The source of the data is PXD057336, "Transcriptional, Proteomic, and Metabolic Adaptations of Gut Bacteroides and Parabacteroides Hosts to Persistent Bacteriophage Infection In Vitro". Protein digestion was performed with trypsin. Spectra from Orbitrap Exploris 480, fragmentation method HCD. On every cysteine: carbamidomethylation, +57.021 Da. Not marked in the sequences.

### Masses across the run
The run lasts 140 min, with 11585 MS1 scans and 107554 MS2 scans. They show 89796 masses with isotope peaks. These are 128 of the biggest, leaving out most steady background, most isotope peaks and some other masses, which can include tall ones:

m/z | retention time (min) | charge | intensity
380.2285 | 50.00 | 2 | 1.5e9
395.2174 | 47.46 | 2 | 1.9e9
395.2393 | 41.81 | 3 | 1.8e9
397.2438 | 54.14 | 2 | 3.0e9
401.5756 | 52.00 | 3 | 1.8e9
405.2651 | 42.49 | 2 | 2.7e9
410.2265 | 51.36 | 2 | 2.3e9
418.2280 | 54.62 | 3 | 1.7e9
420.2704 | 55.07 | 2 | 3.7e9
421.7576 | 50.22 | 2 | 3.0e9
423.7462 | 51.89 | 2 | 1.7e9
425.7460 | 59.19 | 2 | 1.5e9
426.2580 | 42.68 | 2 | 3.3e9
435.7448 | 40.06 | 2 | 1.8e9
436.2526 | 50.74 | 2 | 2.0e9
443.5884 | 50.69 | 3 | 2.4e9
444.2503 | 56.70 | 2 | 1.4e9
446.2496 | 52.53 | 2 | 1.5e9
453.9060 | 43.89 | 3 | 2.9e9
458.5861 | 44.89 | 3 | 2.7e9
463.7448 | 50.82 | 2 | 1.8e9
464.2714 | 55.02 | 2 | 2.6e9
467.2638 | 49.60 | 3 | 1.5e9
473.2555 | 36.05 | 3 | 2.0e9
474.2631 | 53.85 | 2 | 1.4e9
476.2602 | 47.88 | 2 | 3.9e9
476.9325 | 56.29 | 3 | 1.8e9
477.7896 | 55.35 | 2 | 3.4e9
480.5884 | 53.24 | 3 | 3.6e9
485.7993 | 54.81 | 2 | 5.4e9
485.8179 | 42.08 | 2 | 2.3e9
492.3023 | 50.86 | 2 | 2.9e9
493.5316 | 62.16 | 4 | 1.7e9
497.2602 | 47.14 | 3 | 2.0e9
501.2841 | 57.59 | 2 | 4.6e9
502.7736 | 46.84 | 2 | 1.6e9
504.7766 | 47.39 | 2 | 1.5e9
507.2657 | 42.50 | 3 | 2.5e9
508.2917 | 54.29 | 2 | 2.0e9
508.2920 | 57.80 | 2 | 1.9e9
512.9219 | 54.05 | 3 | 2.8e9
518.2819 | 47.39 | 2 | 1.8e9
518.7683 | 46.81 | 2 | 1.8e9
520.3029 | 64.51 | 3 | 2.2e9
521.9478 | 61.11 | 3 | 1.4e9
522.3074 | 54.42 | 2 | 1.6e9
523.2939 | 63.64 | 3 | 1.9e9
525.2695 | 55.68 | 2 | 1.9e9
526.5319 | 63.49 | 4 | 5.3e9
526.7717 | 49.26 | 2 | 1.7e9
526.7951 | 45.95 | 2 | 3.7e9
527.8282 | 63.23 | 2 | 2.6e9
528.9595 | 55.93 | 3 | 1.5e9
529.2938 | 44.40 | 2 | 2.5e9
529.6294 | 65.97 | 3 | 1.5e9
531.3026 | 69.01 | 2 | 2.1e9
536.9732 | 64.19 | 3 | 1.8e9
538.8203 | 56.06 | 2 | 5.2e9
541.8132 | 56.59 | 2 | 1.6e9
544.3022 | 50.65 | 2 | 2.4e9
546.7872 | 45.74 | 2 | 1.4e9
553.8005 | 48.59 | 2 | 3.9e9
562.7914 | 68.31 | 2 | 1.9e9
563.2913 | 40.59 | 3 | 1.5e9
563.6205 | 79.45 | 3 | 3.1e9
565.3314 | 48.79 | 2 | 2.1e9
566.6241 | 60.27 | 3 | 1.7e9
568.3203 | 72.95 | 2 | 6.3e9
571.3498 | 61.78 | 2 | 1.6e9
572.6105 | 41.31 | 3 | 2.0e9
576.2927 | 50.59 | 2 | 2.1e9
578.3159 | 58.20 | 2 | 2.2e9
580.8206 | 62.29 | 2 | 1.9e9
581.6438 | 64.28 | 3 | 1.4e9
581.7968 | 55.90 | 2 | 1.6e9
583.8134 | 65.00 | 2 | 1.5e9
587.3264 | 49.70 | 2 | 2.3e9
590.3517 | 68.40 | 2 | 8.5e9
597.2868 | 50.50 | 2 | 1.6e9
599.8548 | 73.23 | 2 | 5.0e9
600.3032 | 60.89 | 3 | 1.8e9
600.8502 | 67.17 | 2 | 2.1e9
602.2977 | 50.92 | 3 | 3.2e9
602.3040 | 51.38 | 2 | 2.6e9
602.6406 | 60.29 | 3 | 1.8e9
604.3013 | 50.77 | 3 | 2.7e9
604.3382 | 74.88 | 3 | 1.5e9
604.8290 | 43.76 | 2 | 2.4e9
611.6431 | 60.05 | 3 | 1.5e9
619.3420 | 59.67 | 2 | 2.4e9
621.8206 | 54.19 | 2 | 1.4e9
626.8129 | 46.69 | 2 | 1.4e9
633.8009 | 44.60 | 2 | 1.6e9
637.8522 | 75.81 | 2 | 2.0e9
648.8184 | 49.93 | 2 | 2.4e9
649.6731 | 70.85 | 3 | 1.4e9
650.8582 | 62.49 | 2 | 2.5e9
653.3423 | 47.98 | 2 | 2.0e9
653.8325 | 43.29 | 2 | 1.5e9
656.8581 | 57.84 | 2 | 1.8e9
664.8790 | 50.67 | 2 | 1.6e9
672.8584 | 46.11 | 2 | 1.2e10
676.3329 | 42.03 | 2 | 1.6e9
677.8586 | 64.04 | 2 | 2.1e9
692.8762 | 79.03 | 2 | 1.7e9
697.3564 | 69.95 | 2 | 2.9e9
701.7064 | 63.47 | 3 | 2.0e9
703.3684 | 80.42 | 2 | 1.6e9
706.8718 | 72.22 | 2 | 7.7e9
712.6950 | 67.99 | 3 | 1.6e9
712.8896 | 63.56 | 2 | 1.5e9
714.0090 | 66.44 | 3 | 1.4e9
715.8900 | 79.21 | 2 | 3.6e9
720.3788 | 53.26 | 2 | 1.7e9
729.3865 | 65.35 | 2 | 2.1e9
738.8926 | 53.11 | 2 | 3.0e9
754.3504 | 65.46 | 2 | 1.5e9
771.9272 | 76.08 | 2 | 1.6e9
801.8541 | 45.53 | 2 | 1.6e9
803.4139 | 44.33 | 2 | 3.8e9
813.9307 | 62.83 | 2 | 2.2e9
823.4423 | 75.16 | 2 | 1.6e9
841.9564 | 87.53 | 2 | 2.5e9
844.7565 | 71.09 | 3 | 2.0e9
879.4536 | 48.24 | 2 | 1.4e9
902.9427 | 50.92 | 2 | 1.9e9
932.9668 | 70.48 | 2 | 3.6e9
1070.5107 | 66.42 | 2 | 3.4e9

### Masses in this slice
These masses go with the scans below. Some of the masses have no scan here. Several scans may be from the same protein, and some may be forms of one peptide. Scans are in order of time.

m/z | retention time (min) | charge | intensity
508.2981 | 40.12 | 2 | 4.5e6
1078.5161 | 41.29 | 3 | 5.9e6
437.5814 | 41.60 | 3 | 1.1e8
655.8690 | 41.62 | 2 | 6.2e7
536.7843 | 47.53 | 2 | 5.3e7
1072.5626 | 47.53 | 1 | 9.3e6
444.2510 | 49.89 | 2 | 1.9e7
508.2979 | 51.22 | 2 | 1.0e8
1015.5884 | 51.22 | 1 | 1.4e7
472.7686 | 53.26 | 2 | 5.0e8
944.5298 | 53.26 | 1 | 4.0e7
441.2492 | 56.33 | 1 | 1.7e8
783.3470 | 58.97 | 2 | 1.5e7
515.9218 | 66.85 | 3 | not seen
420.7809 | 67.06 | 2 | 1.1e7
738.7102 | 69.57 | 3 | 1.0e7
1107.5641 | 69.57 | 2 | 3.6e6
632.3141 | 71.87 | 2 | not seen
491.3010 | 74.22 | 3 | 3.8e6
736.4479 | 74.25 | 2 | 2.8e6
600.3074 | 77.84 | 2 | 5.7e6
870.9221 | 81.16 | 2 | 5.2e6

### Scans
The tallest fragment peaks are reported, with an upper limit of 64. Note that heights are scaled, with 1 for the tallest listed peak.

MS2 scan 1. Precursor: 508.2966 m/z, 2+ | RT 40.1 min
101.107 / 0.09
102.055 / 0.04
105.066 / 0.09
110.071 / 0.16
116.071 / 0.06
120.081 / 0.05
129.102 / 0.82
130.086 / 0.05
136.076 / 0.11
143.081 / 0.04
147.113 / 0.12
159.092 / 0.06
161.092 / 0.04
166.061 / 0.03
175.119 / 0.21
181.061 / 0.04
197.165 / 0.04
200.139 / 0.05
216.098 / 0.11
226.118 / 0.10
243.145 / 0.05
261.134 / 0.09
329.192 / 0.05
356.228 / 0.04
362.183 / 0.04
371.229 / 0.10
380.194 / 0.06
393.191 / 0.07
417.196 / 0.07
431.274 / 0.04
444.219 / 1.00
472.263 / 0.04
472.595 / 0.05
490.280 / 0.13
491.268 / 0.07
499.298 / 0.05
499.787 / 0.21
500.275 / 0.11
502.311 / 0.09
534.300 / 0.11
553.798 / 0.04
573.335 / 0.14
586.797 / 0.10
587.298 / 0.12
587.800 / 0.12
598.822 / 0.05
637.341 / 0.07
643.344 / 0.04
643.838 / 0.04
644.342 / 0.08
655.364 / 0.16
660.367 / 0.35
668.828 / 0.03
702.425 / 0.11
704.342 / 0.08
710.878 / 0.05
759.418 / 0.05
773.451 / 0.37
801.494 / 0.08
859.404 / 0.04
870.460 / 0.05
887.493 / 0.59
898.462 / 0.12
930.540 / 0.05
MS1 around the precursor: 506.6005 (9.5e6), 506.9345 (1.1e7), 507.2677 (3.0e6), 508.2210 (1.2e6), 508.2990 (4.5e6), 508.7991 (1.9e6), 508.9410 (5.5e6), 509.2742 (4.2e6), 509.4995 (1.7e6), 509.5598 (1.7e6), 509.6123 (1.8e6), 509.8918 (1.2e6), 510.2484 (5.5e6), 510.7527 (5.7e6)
Fragment ions: {"y1 +R": 175.119, "y5": 573.335, "y6 +S": 660.367, "y7 +L": 773.451, "y8 +N": 887.493, "b2 +KN": 243.145, "b3 +L": 356.228, "y6-17": 643.344, "y8-17": 870.460, "b2-17": 226.118, "a1": 101.107, "prec-17^2+": 499.787, "internal LSGL": 371.229, "imm E": 102.055}
Suggested sequence: KNLSGLVER [0.99]
Protein: SusC/RagA family TonB-linked outer membrane protein (DWW10_14990, A0A412Y3J4, Bacteroides intestinalis)
Likely also present: SQLEHEVSLAQKR [z=3] - b2 216.098, y3 431.274, y4 502.311, y6 702.425, y7 801.494, y8 930.540

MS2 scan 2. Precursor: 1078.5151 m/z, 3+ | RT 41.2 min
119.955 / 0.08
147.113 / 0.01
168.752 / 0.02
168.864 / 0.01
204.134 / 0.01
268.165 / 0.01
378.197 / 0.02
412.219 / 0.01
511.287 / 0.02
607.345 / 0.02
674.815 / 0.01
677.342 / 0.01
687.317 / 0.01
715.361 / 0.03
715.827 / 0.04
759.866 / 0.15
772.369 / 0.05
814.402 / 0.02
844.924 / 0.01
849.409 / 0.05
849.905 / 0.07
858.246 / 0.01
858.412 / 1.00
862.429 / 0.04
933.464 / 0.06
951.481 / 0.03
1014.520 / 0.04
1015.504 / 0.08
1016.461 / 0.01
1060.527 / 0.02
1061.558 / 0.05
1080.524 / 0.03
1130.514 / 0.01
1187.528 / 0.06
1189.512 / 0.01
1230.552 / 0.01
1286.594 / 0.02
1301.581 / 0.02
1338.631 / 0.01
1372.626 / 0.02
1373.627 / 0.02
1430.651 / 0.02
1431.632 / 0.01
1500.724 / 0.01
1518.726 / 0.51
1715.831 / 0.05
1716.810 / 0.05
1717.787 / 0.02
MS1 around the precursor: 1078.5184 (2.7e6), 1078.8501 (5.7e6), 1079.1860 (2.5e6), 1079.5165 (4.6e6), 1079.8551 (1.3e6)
Fragment ions: -
Suggested sequence: no reliable match

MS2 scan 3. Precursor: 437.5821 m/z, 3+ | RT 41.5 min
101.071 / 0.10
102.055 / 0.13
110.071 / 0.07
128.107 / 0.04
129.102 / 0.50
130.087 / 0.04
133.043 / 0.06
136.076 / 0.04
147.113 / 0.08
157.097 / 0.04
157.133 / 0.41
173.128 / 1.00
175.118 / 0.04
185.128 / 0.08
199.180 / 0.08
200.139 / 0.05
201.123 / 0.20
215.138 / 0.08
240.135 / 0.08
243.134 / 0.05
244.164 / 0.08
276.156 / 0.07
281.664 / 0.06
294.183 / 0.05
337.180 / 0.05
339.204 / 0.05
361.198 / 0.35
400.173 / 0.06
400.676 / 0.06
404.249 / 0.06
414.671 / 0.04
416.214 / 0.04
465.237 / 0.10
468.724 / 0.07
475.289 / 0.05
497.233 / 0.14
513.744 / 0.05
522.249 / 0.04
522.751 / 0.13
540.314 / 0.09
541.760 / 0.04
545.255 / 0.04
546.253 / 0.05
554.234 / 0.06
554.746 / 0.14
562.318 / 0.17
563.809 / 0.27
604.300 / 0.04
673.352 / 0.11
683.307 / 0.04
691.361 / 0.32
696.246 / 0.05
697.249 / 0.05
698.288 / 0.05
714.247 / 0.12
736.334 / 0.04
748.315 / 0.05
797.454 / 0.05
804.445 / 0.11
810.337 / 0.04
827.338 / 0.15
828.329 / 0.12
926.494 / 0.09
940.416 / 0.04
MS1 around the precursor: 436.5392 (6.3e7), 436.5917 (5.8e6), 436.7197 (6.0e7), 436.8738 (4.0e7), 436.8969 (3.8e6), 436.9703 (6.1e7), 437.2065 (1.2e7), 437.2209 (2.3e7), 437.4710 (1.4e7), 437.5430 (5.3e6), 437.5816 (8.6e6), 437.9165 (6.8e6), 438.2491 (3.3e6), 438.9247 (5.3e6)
Fragment ions: {"y1 +K": 147.113, "y2 +P": 244.164, "y5 +PAQ": 540.314, "y7 +EK": 797.454, "y8 +E": 926.494, "y10^2+ +SL": 563.809, "b2 +AI": 185.128, "y1-18": 129.102, "y1-17": 130.087, "a2": 157.133, "imm Q": 101.071, "imm E": 102.055}
Suggested sequence: AISLEEKPAQPK [0.99]
Protein: Glucose-1-phosphate thymidylyltransferase (HMPREF2531_00326, A0A139LUF8, Bacteroides intestinalis)
Likely also present: IEGHTECLIESAKEK [z=4] - b2 243.134, y2 276.156, y3 404.249, y4 475.289, y5 562.318, y6 691.361, y7 804.445, b7 827.338, b8 940.416

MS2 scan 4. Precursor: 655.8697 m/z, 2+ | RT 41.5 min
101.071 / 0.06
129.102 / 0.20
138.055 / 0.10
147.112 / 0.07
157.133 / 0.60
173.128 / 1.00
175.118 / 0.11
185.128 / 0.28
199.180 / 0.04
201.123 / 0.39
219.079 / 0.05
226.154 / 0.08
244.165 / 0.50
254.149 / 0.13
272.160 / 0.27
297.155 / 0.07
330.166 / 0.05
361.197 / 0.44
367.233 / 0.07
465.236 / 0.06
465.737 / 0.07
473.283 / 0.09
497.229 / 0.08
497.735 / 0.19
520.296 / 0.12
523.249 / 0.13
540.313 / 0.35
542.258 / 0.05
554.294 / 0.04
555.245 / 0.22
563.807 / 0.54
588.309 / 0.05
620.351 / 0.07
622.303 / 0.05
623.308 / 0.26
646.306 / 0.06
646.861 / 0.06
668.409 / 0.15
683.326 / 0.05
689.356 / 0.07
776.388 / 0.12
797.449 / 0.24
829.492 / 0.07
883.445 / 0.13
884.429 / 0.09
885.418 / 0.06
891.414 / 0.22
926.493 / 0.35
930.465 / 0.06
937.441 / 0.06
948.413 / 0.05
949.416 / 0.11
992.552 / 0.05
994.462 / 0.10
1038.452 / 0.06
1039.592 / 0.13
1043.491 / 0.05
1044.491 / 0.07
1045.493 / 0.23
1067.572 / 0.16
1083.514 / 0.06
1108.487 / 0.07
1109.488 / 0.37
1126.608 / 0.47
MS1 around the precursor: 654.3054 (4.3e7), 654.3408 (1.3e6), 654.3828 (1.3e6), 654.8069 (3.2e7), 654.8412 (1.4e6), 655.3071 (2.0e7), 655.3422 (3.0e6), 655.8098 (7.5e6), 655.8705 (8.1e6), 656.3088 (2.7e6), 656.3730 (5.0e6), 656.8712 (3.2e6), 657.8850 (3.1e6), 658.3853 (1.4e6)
Same neutral mass as scan 3, in a different charge state and at about the same time. Recurring here: scan 3's b2, y1, y2, y5, y7, y8 and y10^2+.
Fragment ions: {"y1 +K": 147.112, "y2 +P": 244.165, "y5 +PAQ": 540.313, "y6 +K": 668.409, "y7 +E": 797.449, "y8 +E": 926.493, "y9^2+ +L": 520.296, "y10 +S": 1126.608, "y10^2+": 563.807, "y11^2+ +I": 620.351, "b2 +AI": 185.128, "b3 +S": 272.160, "b10": 1067.572, "y1-18": 129.102, "y2-18": 226.154, "b3-18": 254.149, "b4-18": 367.233, "a2": 157.133, "prec-18^2+": 646.861, "internal IS-28": 173.128, "internal IS": 201.123, "internal PAQ": 297.155, "internal SLE": 330.166, "imm Q": 101.071}
Suggested sequence: AISLEEKPAQPK [0.99]
Protein: Glucose-1-phosphate thymidylyltransferase (HMPREF2531_00326, A0A139LUF8, Bacteroides intestinalis)

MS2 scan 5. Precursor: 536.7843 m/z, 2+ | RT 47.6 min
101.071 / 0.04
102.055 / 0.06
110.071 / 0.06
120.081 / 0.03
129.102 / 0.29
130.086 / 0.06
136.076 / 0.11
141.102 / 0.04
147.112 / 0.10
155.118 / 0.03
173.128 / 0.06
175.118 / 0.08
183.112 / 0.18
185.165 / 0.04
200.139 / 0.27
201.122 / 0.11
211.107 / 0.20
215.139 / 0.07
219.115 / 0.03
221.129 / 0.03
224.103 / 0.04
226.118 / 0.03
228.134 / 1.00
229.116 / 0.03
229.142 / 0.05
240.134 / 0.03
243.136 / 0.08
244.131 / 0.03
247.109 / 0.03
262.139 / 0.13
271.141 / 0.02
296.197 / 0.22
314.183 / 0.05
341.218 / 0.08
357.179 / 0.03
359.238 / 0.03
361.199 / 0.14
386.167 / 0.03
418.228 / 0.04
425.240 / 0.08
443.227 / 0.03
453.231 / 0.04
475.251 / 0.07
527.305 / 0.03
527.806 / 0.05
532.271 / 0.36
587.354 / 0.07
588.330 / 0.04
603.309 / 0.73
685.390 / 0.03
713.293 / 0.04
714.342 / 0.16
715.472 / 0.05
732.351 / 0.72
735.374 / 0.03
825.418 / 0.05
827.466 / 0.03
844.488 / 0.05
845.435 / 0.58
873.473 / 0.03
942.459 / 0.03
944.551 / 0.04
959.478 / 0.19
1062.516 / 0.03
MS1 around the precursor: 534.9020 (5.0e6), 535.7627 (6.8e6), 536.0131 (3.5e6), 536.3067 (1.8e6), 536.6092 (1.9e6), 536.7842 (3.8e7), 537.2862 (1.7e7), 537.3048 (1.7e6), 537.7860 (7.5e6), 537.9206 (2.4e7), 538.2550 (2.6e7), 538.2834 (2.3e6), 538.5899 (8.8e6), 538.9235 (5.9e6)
Fragment ions: {"y1 +K": 147.112, "y2 +D": 262.139, "y4 +GV": 418.228, "y5 +G": 475.251, "y6 +G": 532.271, "y7 +A": 603.309, "y8 +E": 732.351, "y9 +I": 845.435, "y10 +N": 959.478, "b2 +LN": 228.134, "b3 +I": 341.218, "y1-18": 129.102, "y1-17": 130.086, "y2-18": 244.131, "y8-18": 714.342, "y10-17": 942.459, "b2-17": 211.107, "b4-17": 453.231, "a2": 200.139, "internal IE-28": 215.139, "internal IE": 243.136, "internal GGGV": 271.141, "internal NIE": 357.179, "imm E": 102.055}
Suggested sequence: LNIEAGGGVDK [0.99]
Protein: OmpA family protein (DWX27_21655, A0A3E4KPP8, Bacteroides intestinalis)

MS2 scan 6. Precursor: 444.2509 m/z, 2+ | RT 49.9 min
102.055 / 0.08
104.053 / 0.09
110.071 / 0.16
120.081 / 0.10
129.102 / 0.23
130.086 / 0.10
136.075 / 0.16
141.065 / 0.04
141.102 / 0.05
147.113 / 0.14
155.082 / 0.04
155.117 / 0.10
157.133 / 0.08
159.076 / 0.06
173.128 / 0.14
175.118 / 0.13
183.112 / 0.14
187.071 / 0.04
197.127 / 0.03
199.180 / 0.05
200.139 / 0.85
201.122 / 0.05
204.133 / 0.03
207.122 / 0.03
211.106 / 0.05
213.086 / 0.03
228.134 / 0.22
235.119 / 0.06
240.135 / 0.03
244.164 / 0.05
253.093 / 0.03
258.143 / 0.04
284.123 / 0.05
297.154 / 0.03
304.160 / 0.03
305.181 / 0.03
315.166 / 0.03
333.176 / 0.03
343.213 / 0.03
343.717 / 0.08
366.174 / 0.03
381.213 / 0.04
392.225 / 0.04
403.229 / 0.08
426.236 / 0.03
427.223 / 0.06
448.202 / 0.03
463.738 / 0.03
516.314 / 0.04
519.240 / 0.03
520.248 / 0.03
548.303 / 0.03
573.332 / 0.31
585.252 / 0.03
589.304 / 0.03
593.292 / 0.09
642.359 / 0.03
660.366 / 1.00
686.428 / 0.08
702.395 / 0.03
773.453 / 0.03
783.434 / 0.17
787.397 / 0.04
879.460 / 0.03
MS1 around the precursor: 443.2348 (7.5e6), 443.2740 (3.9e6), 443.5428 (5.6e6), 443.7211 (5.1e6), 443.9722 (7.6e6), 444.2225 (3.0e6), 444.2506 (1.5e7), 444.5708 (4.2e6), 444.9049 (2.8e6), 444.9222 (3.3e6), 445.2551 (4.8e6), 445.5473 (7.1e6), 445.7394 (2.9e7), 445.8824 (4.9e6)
Compared with scan 1, this peptide measures about 128.09 Da lighter. Recurring here: scan 1's y1, y5, y6 and y7. Moved by the same mass: scan 1's b3 to 228.134 (b2 here).
Fragment ions: {"y1 +R": 175.118, "y2 +E": 304.160, "y3 +V": 403.229, "y4 +L": 516.314, "y5 +G": 573.332, "y6 +S": 660.366, "y7 +L": 773.453, "b2 +NL": 228.134, "b3 +S": 315.166, "y6-18": 642.359, "b2-17": 211.106, "b3-18": 297.154, "a2": 200.139, "internal LS-28": 173.128, "internal LS-18": 183.112, "internal LS": 201.122, "internal LSG-18": 240.135, "internal LSG": 258.143, "imm E": 102.055}
Suggested sequence: NLSGLVER [0.99]
Protein: SusC/RagA family TonB-linked outer membrane protein (DWW10_14990, A0A412Y3J4, Bacteroides intestinalis)

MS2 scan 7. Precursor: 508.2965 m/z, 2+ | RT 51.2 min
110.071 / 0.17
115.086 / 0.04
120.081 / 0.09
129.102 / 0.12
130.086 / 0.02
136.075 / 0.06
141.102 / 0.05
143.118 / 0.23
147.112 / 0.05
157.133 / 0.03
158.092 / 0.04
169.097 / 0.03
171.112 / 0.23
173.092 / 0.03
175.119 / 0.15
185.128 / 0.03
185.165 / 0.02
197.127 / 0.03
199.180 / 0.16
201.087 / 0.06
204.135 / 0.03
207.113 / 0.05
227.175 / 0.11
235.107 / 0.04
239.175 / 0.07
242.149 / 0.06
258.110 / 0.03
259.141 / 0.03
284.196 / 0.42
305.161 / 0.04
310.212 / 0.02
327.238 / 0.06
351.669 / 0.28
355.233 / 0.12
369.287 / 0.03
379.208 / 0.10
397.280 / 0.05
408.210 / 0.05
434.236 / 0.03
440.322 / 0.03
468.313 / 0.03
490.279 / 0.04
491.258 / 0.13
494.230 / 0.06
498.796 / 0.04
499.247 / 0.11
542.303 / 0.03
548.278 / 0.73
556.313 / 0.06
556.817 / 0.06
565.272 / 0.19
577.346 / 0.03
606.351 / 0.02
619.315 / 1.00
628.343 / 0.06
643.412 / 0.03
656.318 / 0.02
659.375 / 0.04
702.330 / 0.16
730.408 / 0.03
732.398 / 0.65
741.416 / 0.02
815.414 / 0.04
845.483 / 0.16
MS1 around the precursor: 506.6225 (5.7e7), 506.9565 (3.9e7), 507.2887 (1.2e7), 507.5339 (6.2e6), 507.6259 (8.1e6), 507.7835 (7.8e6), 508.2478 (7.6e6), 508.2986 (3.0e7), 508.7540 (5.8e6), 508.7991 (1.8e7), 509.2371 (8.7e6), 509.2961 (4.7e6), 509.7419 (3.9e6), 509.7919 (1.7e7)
Fragment ions: {"y1 +R": 175.119, "y4 +SAT": 434.236, "y5 +G": 491.258, "y6 +G": 548.278, "y7 +A": 619.315, "y8 +L": 732.398, "y9 +I": 845.483, "b2 +GI": 171.112, "b3 +I": 284.196, "b4 +L": 397.280, "b5 +A": 468.313, "y1-17": 158.092, "y2-17": 259.141, "a2": 143.118, "a4": 369.287, "a5": 440.322, "internal LA-28": 157.133, "internal AT": 173.092, "internal LA": 185.128, "internal II-28": 199.180, "internal II": 227.175, "internal LAG": 242.149, "internal ILAG": 355.233}
Suggested sequence: GIILAGGSATR [0.99]
Protein: Glucose-1-phosphate thymidylyltransferase (HMPREF2531_00326, A0A139LUF8, Bacteroides intestinalis)

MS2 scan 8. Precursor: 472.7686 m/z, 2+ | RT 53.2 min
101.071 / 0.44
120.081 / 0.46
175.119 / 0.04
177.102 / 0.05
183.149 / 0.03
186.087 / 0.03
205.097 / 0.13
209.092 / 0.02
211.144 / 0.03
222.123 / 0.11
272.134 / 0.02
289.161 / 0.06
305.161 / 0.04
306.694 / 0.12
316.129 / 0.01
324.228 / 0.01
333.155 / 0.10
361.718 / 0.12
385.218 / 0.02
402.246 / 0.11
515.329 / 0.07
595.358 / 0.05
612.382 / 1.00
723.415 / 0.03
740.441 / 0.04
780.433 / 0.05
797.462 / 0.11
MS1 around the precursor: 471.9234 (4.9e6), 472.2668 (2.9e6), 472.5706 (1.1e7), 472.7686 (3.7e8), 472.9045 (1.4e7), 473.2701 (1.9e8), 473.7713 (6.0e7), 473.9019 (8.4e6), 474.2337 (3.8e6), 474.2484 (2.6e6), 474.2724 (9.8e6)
Fragment ions: {"y1 +R": 175.119, "y2 +N": 289.161, "y3 +L": 402.246, "y4 +I": 515.329, "y5 +P": 612.382, "y5^2+": 306.694, "y6 +Q": 740.441, "y7 +G": 797.462, "b2 +FG": 205.097, "b3 +Q": 333.155, "y2-17": 272.134, "y3-17": 385.218, "y5-17": 595.358, "y6-17": 723.415, "y7-17": 780.433, "b3-17": 316.129, "a2": 177.102, "a3": 305.161, "internal PI-28": 183.149, "internal GQ": 186.087, "internal PI": 211.144, "internal PIL": 324.228, "imm Q": 101.071, "imm F": 120.081}
Suggested sequence: FGQPILNR [0.99]
Protein: OmpA family protein (DWX27_21655, A0A3E4KPP8, Bacteroides intestinalis)

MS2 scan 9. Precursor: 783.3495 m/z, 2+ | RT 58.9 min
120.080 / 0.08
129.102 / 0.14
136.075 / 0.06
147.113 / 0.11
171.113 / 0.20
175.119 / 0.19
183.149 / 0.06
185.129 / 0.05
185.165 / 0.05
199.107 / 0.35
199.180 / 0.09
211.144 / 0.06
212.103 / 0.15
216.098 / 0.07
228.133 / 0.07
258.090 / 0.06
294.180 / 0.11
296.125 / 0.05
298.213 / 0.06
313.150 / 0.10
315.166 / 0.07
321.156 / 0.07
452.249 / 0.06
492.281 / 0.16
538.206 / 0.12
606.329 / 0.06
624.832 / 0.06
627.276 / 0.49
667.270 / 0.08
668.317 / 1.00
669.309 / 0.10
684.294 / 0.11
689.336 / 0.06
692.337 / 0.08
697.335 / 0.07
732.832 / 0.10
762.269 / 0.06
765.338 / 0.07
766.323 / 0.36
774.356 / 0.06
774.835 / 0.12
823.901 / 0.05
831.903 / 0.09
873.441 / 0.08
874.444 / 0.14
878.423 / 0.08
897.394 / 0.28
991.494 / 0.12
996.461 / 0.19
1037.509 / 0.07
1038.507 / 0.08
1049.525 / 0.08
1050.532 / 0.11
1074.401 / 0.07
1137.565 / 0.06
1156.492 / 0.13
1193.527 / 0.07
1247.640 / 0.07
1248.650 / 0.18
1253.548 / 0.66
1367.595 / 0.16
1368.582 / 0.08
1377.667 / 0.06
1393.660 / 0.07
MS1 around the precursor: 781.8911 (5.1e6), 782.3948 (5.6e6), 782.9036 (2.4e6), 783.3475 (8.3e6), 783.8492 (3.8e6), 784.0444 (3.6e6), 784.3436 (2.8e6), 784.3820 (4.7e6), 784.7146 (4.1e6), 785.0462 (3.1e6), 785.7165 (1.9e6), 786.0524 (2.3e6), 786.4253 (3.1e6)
Fragment ions: {"y1 +K": 147.113, "y2 +F": 294.180, "y4 +PT": 492.281, "y5 +N": 606.329, "y7 +MC": 897.394, "y8 +V": 996.461, "y9 +C": 1156.492, "y10 +P": 1253.548, "y10^2+": 627.276, "y11 +N": 1367.595, "y11^2+": 684.294, "b2 +TP": 199.107, "b3 +N": 313.150, "y1-18": 129.102, "b3-17": 296.125, "a2": 171.113, "prec-17^2+": 774.835, "internal PN": 212.103, "internal PC": 258.090, "internal PCVMCN": 762.269, "imm F": 120.080}
Suggested sequence: TPNPCVMCNPTFK [0.99]
Protein: tRNA-specific 2-thiouridylase MnmA (mnmA_3, A0A6N2XFW3, Bacteroides intestinalis)

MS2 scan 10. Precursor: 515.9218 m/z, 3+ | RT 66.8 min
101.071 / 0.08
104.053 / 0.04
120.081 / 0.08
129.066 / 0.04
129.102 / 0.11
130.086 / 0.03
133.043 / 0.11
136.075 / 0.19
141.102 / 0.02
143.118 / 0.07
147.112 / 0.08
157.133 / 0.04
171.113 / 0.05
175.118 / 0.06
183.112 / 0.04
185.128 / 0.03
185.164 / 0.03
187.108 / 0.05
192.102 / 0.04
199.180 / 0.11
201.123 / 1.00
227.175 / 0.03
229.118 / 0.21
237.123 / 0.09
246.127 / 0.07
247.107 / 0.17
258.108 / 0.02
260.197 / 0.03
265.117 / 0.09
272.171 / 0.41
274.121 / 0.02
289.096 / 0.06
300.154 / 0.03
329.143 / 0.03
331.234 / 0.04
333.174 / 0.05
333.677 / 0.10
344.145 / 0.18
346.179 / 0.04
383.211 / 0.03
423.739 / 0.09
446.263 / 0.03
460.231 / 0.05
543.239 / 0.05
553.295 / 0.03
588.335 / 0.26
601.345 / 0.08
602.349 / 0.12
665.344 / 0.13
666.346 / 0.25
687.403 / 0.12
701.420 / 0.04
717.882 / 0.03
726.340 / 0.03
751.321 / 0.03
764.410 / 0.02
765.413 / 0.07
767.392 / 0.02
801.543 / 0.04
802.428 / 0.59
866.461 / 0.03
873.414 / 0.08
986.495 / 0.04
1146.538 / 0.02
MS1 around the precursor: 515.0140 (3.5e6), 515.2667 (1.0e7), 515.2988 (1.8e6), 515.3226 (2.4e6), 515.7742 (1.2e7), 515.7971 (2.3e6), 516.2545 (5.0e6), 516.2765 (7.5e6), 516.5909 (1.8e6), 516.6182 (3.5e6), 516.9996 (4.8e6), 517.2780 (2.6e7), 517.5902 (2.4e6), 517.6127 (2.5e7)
Fragment ions: {"y1 +R": 175.118, "y2 +P": 272.171, "b2 +GA": 129.066, "b3 +C": 289.096, "b7-18": 751.321, "a2": 101.071, "imm F": 120.081, "imm C(cam)": 133.043, "imm Y": 136.075}
Suggested sequence: GACIFGYYVKDPR [0.50]
Protein: Glucose-1-phosphate thymidylyltransferase (HMPREF2531_00326, A0A139LUF8, Bacteroides intestinalis), if the peptide is right

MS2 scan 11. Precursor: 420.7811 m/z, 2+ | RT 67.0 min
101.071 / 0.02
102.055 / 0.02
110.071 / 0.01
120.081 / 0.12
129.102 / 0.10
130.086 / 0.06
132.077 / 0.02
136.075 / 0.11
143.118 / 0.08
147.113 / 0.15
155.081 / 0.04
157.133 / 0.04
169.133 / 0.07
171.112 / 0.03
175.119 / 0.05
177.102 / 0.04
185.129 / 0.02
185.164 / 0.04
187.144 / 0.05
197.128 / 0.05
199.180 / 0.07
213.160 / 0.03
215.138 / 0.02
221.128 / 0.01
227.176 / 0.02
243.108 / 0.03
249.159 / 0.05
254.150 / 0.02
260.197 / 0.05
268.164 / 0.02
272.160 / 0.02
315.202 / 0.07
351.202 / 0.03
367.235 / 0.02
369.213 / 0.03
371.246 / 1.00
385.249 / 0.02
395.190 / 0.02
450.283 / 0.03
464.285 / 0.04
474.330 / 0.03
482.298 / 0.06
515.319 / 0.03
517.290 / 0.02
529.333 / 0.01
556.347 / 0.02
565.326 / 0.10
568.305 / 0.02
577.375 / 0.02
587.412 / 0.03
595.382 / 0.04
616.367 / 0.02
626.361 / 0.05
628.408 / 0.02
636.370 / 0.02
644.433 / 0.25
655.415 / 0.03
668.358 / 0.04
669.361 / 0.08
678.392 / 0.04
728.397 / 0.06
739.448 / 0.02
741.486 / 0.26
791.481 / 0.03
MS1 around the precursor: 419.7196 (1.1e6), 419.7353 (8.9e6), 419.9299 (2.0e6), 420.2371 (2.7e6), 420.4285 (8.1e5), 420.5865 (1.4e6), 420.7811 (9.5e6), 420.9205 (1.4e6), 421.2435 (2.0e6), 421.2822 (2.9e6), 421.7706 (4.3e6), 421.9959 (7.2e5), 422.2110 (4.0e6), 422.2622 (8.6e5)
Fragment ions: {"y1 +K": 147.113, "y2 +L": 260.197, "y4 +TI": 474.330, "y5 +L": 587.412, "y6 +G": 644.433, "y7 +P": 741.486, "y7^2+": 371.246, "b2 +VP": 197.128, "b3 +G": 254.150, "b4 +L": 367.235, "y1-18": 129.102, "y1-17": 130.086, "a2": 169.133, "internal GL-28": 143.118, "internal PG": 155.081, "internal GL": 171.112, "internal LT-28": 187.144, "internal IL-28": 199.180, "internal LT": 215.138, "internal IL": 227.176, "internal PGL": 268.164, "internal GLT": 272.160, "internal PGLT": 369.213, "internal PGLTI": 482.298, "internal PGLTIL": 595.382}
Suggested sequence: VPGLTILK [0.99]
Protein: SusC/RagA family TonB-linked outer membrane protein (DWW10_14990, A0A412Y3J4, Bacteroides intestinalis)

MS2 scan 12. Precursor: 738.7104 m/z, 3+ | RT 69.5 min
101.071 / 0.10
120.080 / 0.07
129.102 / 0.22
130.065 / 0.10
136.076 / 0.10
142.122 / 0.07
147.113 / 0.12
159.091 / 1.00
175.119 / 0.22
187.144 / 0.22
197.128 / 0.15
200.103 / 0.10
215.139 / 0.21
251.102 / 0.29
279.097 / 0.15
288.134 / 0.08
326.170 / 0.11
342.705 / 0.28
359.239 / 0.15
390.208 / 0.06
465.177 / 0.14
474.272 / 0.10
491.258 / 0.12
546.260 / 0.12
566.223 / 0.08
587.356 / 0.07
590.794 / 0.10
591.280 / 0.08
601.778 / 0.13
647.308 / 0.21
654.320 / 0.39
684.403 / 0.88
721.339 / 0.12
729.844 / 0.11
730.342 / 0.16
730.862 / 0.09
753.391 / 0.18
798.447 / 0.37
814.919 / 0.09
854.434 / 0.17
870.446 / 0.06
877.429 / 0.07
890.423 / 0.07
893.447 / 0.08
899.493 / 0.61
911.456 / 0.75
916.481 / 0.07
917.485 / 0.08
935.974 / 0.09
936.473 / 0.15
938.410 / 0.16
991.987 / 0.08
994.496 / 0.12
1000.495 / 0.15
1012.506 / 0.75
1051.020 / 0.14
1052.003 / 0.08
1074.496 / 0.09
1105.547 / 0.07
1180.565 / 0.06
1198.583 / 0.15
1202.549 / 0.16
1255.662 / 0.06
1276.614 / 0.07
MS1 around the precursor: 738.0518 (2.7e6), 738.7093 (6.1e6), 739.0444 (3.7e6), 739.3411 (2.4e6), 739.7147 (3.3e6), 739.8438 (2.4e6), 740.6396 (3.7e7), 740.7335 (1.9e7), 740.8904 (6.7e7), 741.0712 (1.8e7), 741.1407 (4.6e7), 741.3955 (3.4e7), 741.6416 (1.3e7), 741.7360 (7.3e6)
Fragment ions: {"y1 +R": 175.119, "y3 +AI": 359.239, "y5 +LD": 587.356, "y6 +P": 684.403, "y6^2+": 342.705, "y7 +N": 798.447, "y8 +T": 899.493, "y11 +DQI": 1255.662, "y14^2+ +MNK": 814.919, "y16^2+ +NQ": 935.974, "y17^2+ +E": 1000.495, "y18^2+ +T": 1051.020, "b2 +IT": 215.139, "b9": 1074.496, "b10 +Q": 1202.549, "b10^2+": 601.778, "y15-17^2+": 870.446, "y17-17^2+": 991.987, "b2-18": 197.128, "b3-18": 326.170, "a2": 187.144, "imm Q": 101.071, "y16^2+ isotope": 936.473}
Suggested sequence: ITENQMNKDQITNPLDAIR [0.99]
Protein: SusC/RagA family TonB-linked outer membrane protein (DWW10_14990, A0A412Y3J4, Bacteroides intestinalis)
Likely also present: DYWTGTVYTTNR [z=2] - b2 279.097, y3 390.208, b3 465.177, y4 491.258, b4 566.223, y5 654.320, y6 753.391, y7 854.434, y8 911.456, y9 1012.506, y10 1198.583

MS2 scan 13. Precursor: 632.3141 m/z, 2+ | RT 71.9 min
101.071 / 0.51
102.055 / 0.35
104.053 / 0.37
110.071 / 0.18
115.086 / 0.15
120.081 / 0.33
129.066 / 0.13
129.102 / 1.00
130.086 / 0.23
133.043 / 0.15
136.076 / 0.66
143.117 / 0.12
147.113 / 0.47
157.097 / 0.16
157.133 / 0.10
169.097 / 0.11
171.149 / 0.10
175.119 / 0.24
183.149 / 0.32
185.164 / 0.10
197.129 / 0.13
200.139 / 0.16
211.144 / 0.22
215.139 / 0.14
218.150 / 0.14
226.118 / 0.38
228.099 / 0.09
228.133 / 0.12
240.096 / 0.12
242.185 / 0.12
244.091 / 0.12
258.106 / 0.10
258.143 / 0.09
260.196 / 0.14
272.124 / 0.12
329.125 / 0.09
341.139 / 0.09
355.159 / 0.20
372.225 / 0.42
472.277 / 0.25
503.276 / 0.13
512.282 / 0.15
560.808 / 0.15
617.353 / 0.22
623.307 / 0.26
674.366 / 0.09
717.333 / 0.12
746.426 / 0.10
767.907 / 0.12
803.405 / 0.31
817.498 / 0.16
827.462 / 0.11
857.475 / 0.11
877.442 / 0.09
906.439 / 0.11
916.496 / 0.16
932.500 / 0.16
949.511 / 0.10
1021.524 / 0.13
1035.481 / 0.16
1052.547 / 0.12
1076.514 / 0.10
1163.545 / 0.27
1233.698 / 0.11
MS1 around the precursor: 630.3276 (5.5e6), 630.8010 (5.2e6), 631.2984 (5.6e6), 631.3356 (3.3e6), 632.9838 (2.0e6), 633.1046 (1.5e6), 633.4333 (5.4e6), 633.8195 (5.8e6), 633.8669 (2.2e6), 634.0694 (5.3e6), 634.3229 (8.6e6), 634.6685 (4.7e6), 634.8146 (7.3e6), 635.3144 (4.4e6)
Fragment ions: {"y1 +R": 175.119, "y5": 674.366, "y6 +E": 803.405, "y7 +I": 916.496, "y8 +C": 1076.514, "y9 +S": 1163.545, "b2-18": 169.097, "b3-18": 329.125, "prec-17^2+": 623.307, "imm E": 102.055, "imm C(cam)": 133.043}
Suggested sequence: VSCIEEIAWR selected as M+1 [0.90]
Protein: Glucose-1-phosphate thymidylyltransferase (HMPREF2531_00326, A0A139LUF8, Bacteroides intestinalis)

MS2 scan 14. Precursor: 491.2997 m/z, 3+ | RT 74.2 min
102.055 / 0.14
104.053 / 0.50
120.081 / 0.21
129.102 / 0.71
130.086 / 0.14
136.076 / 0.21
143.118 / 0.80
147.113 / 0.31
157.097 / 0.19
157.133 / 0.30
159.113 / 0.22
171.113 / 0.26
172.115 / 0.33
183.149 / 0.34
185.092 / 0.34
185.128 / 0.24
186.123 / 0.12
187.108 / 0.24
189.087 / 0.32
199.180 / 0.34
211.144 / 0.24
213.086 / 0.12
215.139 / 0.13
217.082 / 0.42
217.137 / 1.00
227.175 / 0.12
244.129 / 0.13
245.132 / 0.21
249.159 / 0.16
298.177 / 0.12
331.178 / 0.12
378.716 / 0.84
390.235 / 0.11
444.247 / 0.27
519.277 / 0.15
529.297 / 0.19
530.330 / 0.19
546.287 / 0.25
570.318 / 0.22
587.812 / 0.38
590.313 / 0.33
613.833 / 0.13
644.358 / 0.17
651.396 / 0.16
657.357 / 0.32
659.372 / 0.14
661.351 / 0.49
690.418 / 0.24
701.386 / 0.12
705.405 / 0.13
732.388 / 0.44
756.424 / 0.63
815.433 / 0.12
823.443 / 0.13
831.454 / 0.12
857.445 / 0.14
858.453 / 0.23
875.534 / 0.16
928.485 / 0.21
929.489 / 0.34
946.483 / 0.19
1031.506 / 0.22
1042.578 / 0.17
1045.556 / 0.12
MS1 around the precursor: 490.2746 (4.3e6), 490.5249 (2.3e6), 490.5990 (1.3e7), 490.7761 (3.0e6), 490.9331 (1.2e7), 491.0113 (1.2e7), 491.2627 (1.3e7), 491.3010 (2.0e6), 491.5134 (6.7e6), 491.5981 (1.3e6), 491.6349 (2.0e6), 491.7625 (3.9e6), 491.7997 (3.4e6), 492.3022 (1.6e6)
Fragment ions: {"y1 +K": 147.113, "y6": 690.418, "y8 +GK": 875.534, "y10^2+ +AL": 530.330, "y12^2+ +EI": 651.396, "b2 +GL": 171.113, "y1-18": 129.102, "y1-17": 130.086, "a2": 143.118, "imm E": 102.055, "imm Y": 136.076}
Suggested sequence: GLEIALGKPAYVLK [0.90]
Protein: tRNA-specific 2-thiouridylase MnmA (mnmA_3, A0A6N2XFW3, Bacteroides intestinalis)
Likely also present: VSEMIDKLVDVAAAEKDK [z=4] - b2 187.108, y3 390.235, y4 519.277, y5 590.313, y6 661.351, y7 732.388, y8 831.454, y9 946.483, y10 1045.556

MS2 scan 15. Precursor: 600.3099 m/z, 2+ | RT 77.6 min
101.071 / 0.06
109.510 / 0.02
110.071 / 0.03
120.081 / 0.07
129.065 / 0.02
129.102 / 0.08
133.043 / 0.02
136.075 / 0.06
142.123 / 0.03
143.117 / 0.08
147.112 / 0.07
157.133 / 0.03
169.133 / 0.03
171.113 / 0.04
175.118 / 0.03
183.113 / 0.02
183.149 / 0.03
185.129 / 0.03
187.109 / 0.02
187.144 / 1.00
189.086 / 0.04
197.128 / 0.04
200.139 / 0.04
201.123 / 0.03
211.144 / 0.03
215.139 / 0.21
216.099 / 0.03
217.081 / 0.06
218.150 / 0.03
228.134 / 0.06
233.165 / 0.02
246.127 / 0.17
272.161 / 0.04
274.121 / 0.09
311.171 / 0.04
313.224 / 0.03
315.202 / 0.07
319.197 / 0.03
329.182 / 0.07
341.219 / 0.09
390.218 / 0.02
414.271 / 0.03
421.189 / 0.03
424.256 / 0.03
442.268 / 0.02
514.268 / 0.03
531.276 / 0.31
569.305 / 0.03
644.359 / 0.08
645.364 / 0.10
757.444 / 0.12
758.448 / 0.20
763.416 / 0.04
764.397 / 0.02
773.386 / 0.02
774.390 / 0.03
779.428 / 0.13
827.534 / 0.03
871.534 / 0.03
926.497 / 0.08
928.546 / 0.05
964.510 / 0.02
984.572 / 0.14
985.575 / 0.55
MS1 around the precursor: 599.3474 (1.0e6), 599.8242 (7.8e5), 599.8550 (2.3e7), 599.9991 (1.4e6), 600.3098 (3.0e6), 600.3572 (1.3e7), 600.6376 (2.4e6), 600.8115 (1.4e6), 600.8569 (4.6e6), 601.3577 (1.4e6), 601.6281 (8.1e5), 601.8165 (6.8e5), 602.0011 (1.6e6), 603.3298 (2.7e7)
Fragment ions: {"y1 +K": 147.112, "y7": 779.428, "y7^2+": 390.218, "y8 +F": 926.497, "b2 +CL": 274.121, "b3 +F": 421.189, "y1-18": 129.102, "a1": 133.043, "a2": 246.127, "imm F": 120.081, "imm Y": 136.075}
Suggested sequence: CLFPLGTYTK [0.45]; alternatively CIFPLGTYTK [0.45]
Protein: tRNA-specific 2-thiouridylase MnmA (mnmA_3, A0A6N2XFW3, Bacteroides intestinalis)
Likely also present: TIGGIIIPDTAK [z=2] - b2 215.139, y2 218.150, b3 272.161, y3 319.197, b4 329.182, b5 442.268, y5 531.276, y6 644.359, y7 757.444, y10 984.572

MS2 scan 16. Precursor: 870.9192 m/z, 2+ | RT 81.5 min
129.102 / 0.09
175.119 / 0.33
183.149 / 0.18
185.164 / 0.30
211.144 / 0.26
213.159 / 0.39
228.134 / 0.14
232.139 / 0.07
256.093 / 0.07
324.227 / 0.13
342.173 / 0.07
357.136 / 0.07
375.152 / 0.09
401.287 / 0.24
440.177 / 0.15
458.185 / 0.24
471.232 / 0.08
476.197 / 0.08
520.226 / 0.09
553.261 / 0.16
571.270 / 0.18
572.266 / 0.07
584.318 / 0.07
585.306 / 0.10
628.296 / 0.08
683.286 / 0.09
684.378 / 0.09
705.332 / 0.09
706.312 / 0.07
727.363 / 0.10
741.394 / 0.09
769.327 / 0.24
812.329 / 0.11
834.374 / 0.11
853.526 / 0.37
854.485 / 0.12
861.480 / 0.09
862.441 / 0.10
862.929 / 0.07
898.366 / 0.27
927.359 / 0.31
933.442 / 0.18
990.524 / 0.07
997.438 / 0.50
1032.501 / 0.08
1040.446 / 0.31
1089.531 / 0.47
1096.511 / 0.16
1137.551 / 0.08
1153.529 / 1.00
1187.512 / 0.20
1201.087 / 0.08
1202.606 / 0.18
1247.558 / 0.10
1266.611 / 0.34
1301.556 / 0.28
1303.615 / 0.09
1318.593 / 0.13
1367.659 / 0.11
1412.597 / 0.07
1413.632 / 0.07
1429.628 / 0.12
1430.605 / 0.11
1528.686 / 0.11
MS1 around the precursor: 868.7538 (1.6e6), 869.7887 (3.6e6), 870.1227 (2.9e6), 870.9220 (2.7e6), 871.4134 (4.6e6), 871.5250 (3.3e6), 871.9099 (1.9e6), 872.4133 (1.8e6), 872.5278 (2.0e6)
Fragment ions: {"y1 +R": 175.119, "y2 +G": 232.139, "y4 +CQ": 520.226, "y5 +Y": 683.286, "y6 +E": 812.329, "y7 +D": 927.359, "y8 +I": 1040.446, "y9 +F": 1187.512, "y10 +N": 1301.556, "y11 +Q": 1429.628, "y12 +V": 1528.686, "b2 +VI": 213.159, "y11-17": 1412.597, "y11-18^2+": 706.312, "b6-17": 684.378, "a2": 185.164}
Suggested sequence: VIVQNFIDEYCQGR [0.99]
Protein: tRNA-specific 2-thiouridylase MnmA (mnmA_3, A0A6N2XFW3, Bacteroides intestinalis)
Likely also present: GTDTTIGVVEGM(ox)QFDR [z=2] - b4 375.152, b5 476.197, y6 769.327, y7 898.366, y8 997.438, y9 1096.511, y10 1153.529, y11 1266.611, y12 1367.659

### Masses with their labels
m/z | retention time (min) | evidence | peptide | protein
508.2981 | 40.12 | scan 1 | KNLSGLVER | SusC/RagA family TonB-linked outer membrane protein (A0A412Y3J4)
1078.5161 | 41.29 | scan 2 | unassigned | -
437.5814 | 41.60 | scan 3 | AISLEEKPAQPK | Glucose-1-phosphate thymidylyltransferase (A0A139LUF8)
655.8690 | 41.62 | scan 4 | AISLEEKPAQPK | Glucose-1-phosphate thymidylyltransferase (A0A139LUF8)
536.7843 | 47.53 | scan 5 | LNIEAGGGVDK | OmpA family protein (A0A3E4KPP8)
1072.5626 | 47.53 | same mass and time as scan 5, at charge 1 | LNIEAGGGVDK | OmpA family protein (A0A3E4KPP8)
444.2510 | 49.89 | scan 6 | NLSGLVER | SusC/RagA family TonB-linked outer membrane protein (A0A412Y3J4)
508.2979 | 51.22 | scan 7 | GIILAGGSATR | Glucose-1-phosphate thymidylyltransferase (A0A139LUF8)
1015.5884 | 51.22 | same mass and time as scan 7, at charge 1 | GIILAGGSATR | Glucose-1-phosphate thymidylyltransferase (A0A139LUF8)
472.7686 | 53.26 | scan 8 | FGQPILNR | OmpA family protein (A0A3E4KPP8)
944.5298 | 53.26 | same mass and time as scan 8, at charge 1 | FGQPILNR | OmpA family protein (A0A3E4KPP8)
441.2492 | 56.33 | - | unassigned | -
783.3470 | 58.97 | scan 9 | TPNPCVMCNPTFK | tRNA-specific 2-thiouridylase MnmA (A0A6N2XFW3)
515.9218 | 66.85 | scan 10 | GACIFGYYVKDPR (uncertain) | Glucose-1-phosphate thymidylyltransferase (A0A139LUF8), if the peptide is right
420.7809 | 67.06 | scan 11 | VPGLTILK | SusC/RagA family TonB-linked outer membrane protein (A0A412Y3J4)
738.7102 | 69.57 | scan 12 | ITENQMNKDQITNPLDAIR | SusC/RagA family TonB-linked outer membrane protein (A0A412Y3J4)
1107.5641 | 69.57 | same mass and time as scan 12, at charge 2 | ITENQMNKDQITNPLDAIR | SusC/RagA family TonB-linked outer membrane protein (A0A412Y3J4)
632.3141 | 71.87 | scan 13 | VSCIEEIAWR selected as M+1 | Glucose-1-phosphate thymidylyltransferase (A0A139LUF8)
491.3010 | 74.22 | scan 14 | GLEIALGKPAYVLK | tRNA-specific 2-thiouridylase MnmA (A0A6N2XFW3)
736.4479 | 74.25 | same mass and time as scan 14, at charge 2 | GLEIALGKPAYVLK | tRNA-specific 2-thiouridylase MnmA (A0A6N2XFW3)
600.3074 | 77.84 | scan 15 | CLFPLGTYTK (I or L uncertain) | tRNA-specific 2-thiouridylase MnmA (A0A6N2XFW3)
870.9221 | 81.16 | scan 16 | VIVQNFIDEYCQGR | tRNA-specific 2-thiouridylase MnmA (A0A6N2XFW3)

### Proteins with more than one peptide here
- Scans 1, 6, 11 and 12: 4 peptides of SusC/RagA family TonB-linked outer membrane protein (DWW10_14990, A0A412Y3J4, Bacteroides intestinalis). These scans cover residues 46-73 and 76-83 of its 910 residues.
- Scans 3, 4, 7 and 13: 3 peptides of Glucose-1-phosphate thymidylyltransferase (HMPREF2531_00326, A0A139LUF8, Bacteroides intestinalis). These scans cover residues 3-13, 154-165 and 248-257 of its 290 residues. Scan 10 may belong here too.
- Scans 5 and 8: 2 peptides of OmpA family protein (DWX27_21655, A0A3E4KPP8, Bacteroides intestinalis). These scans cover residues 371-389 of its 397 residues.
- Scans 9, 14, 15 and 16: 4 peptides of tRNA-specific 2-thiouridylase MnmA (mnmA_3, A0A6N2XFW3, Bacteroides intestinalis). These scans cover residues 70-96, 154-163 and 238-251 of its 359 residues.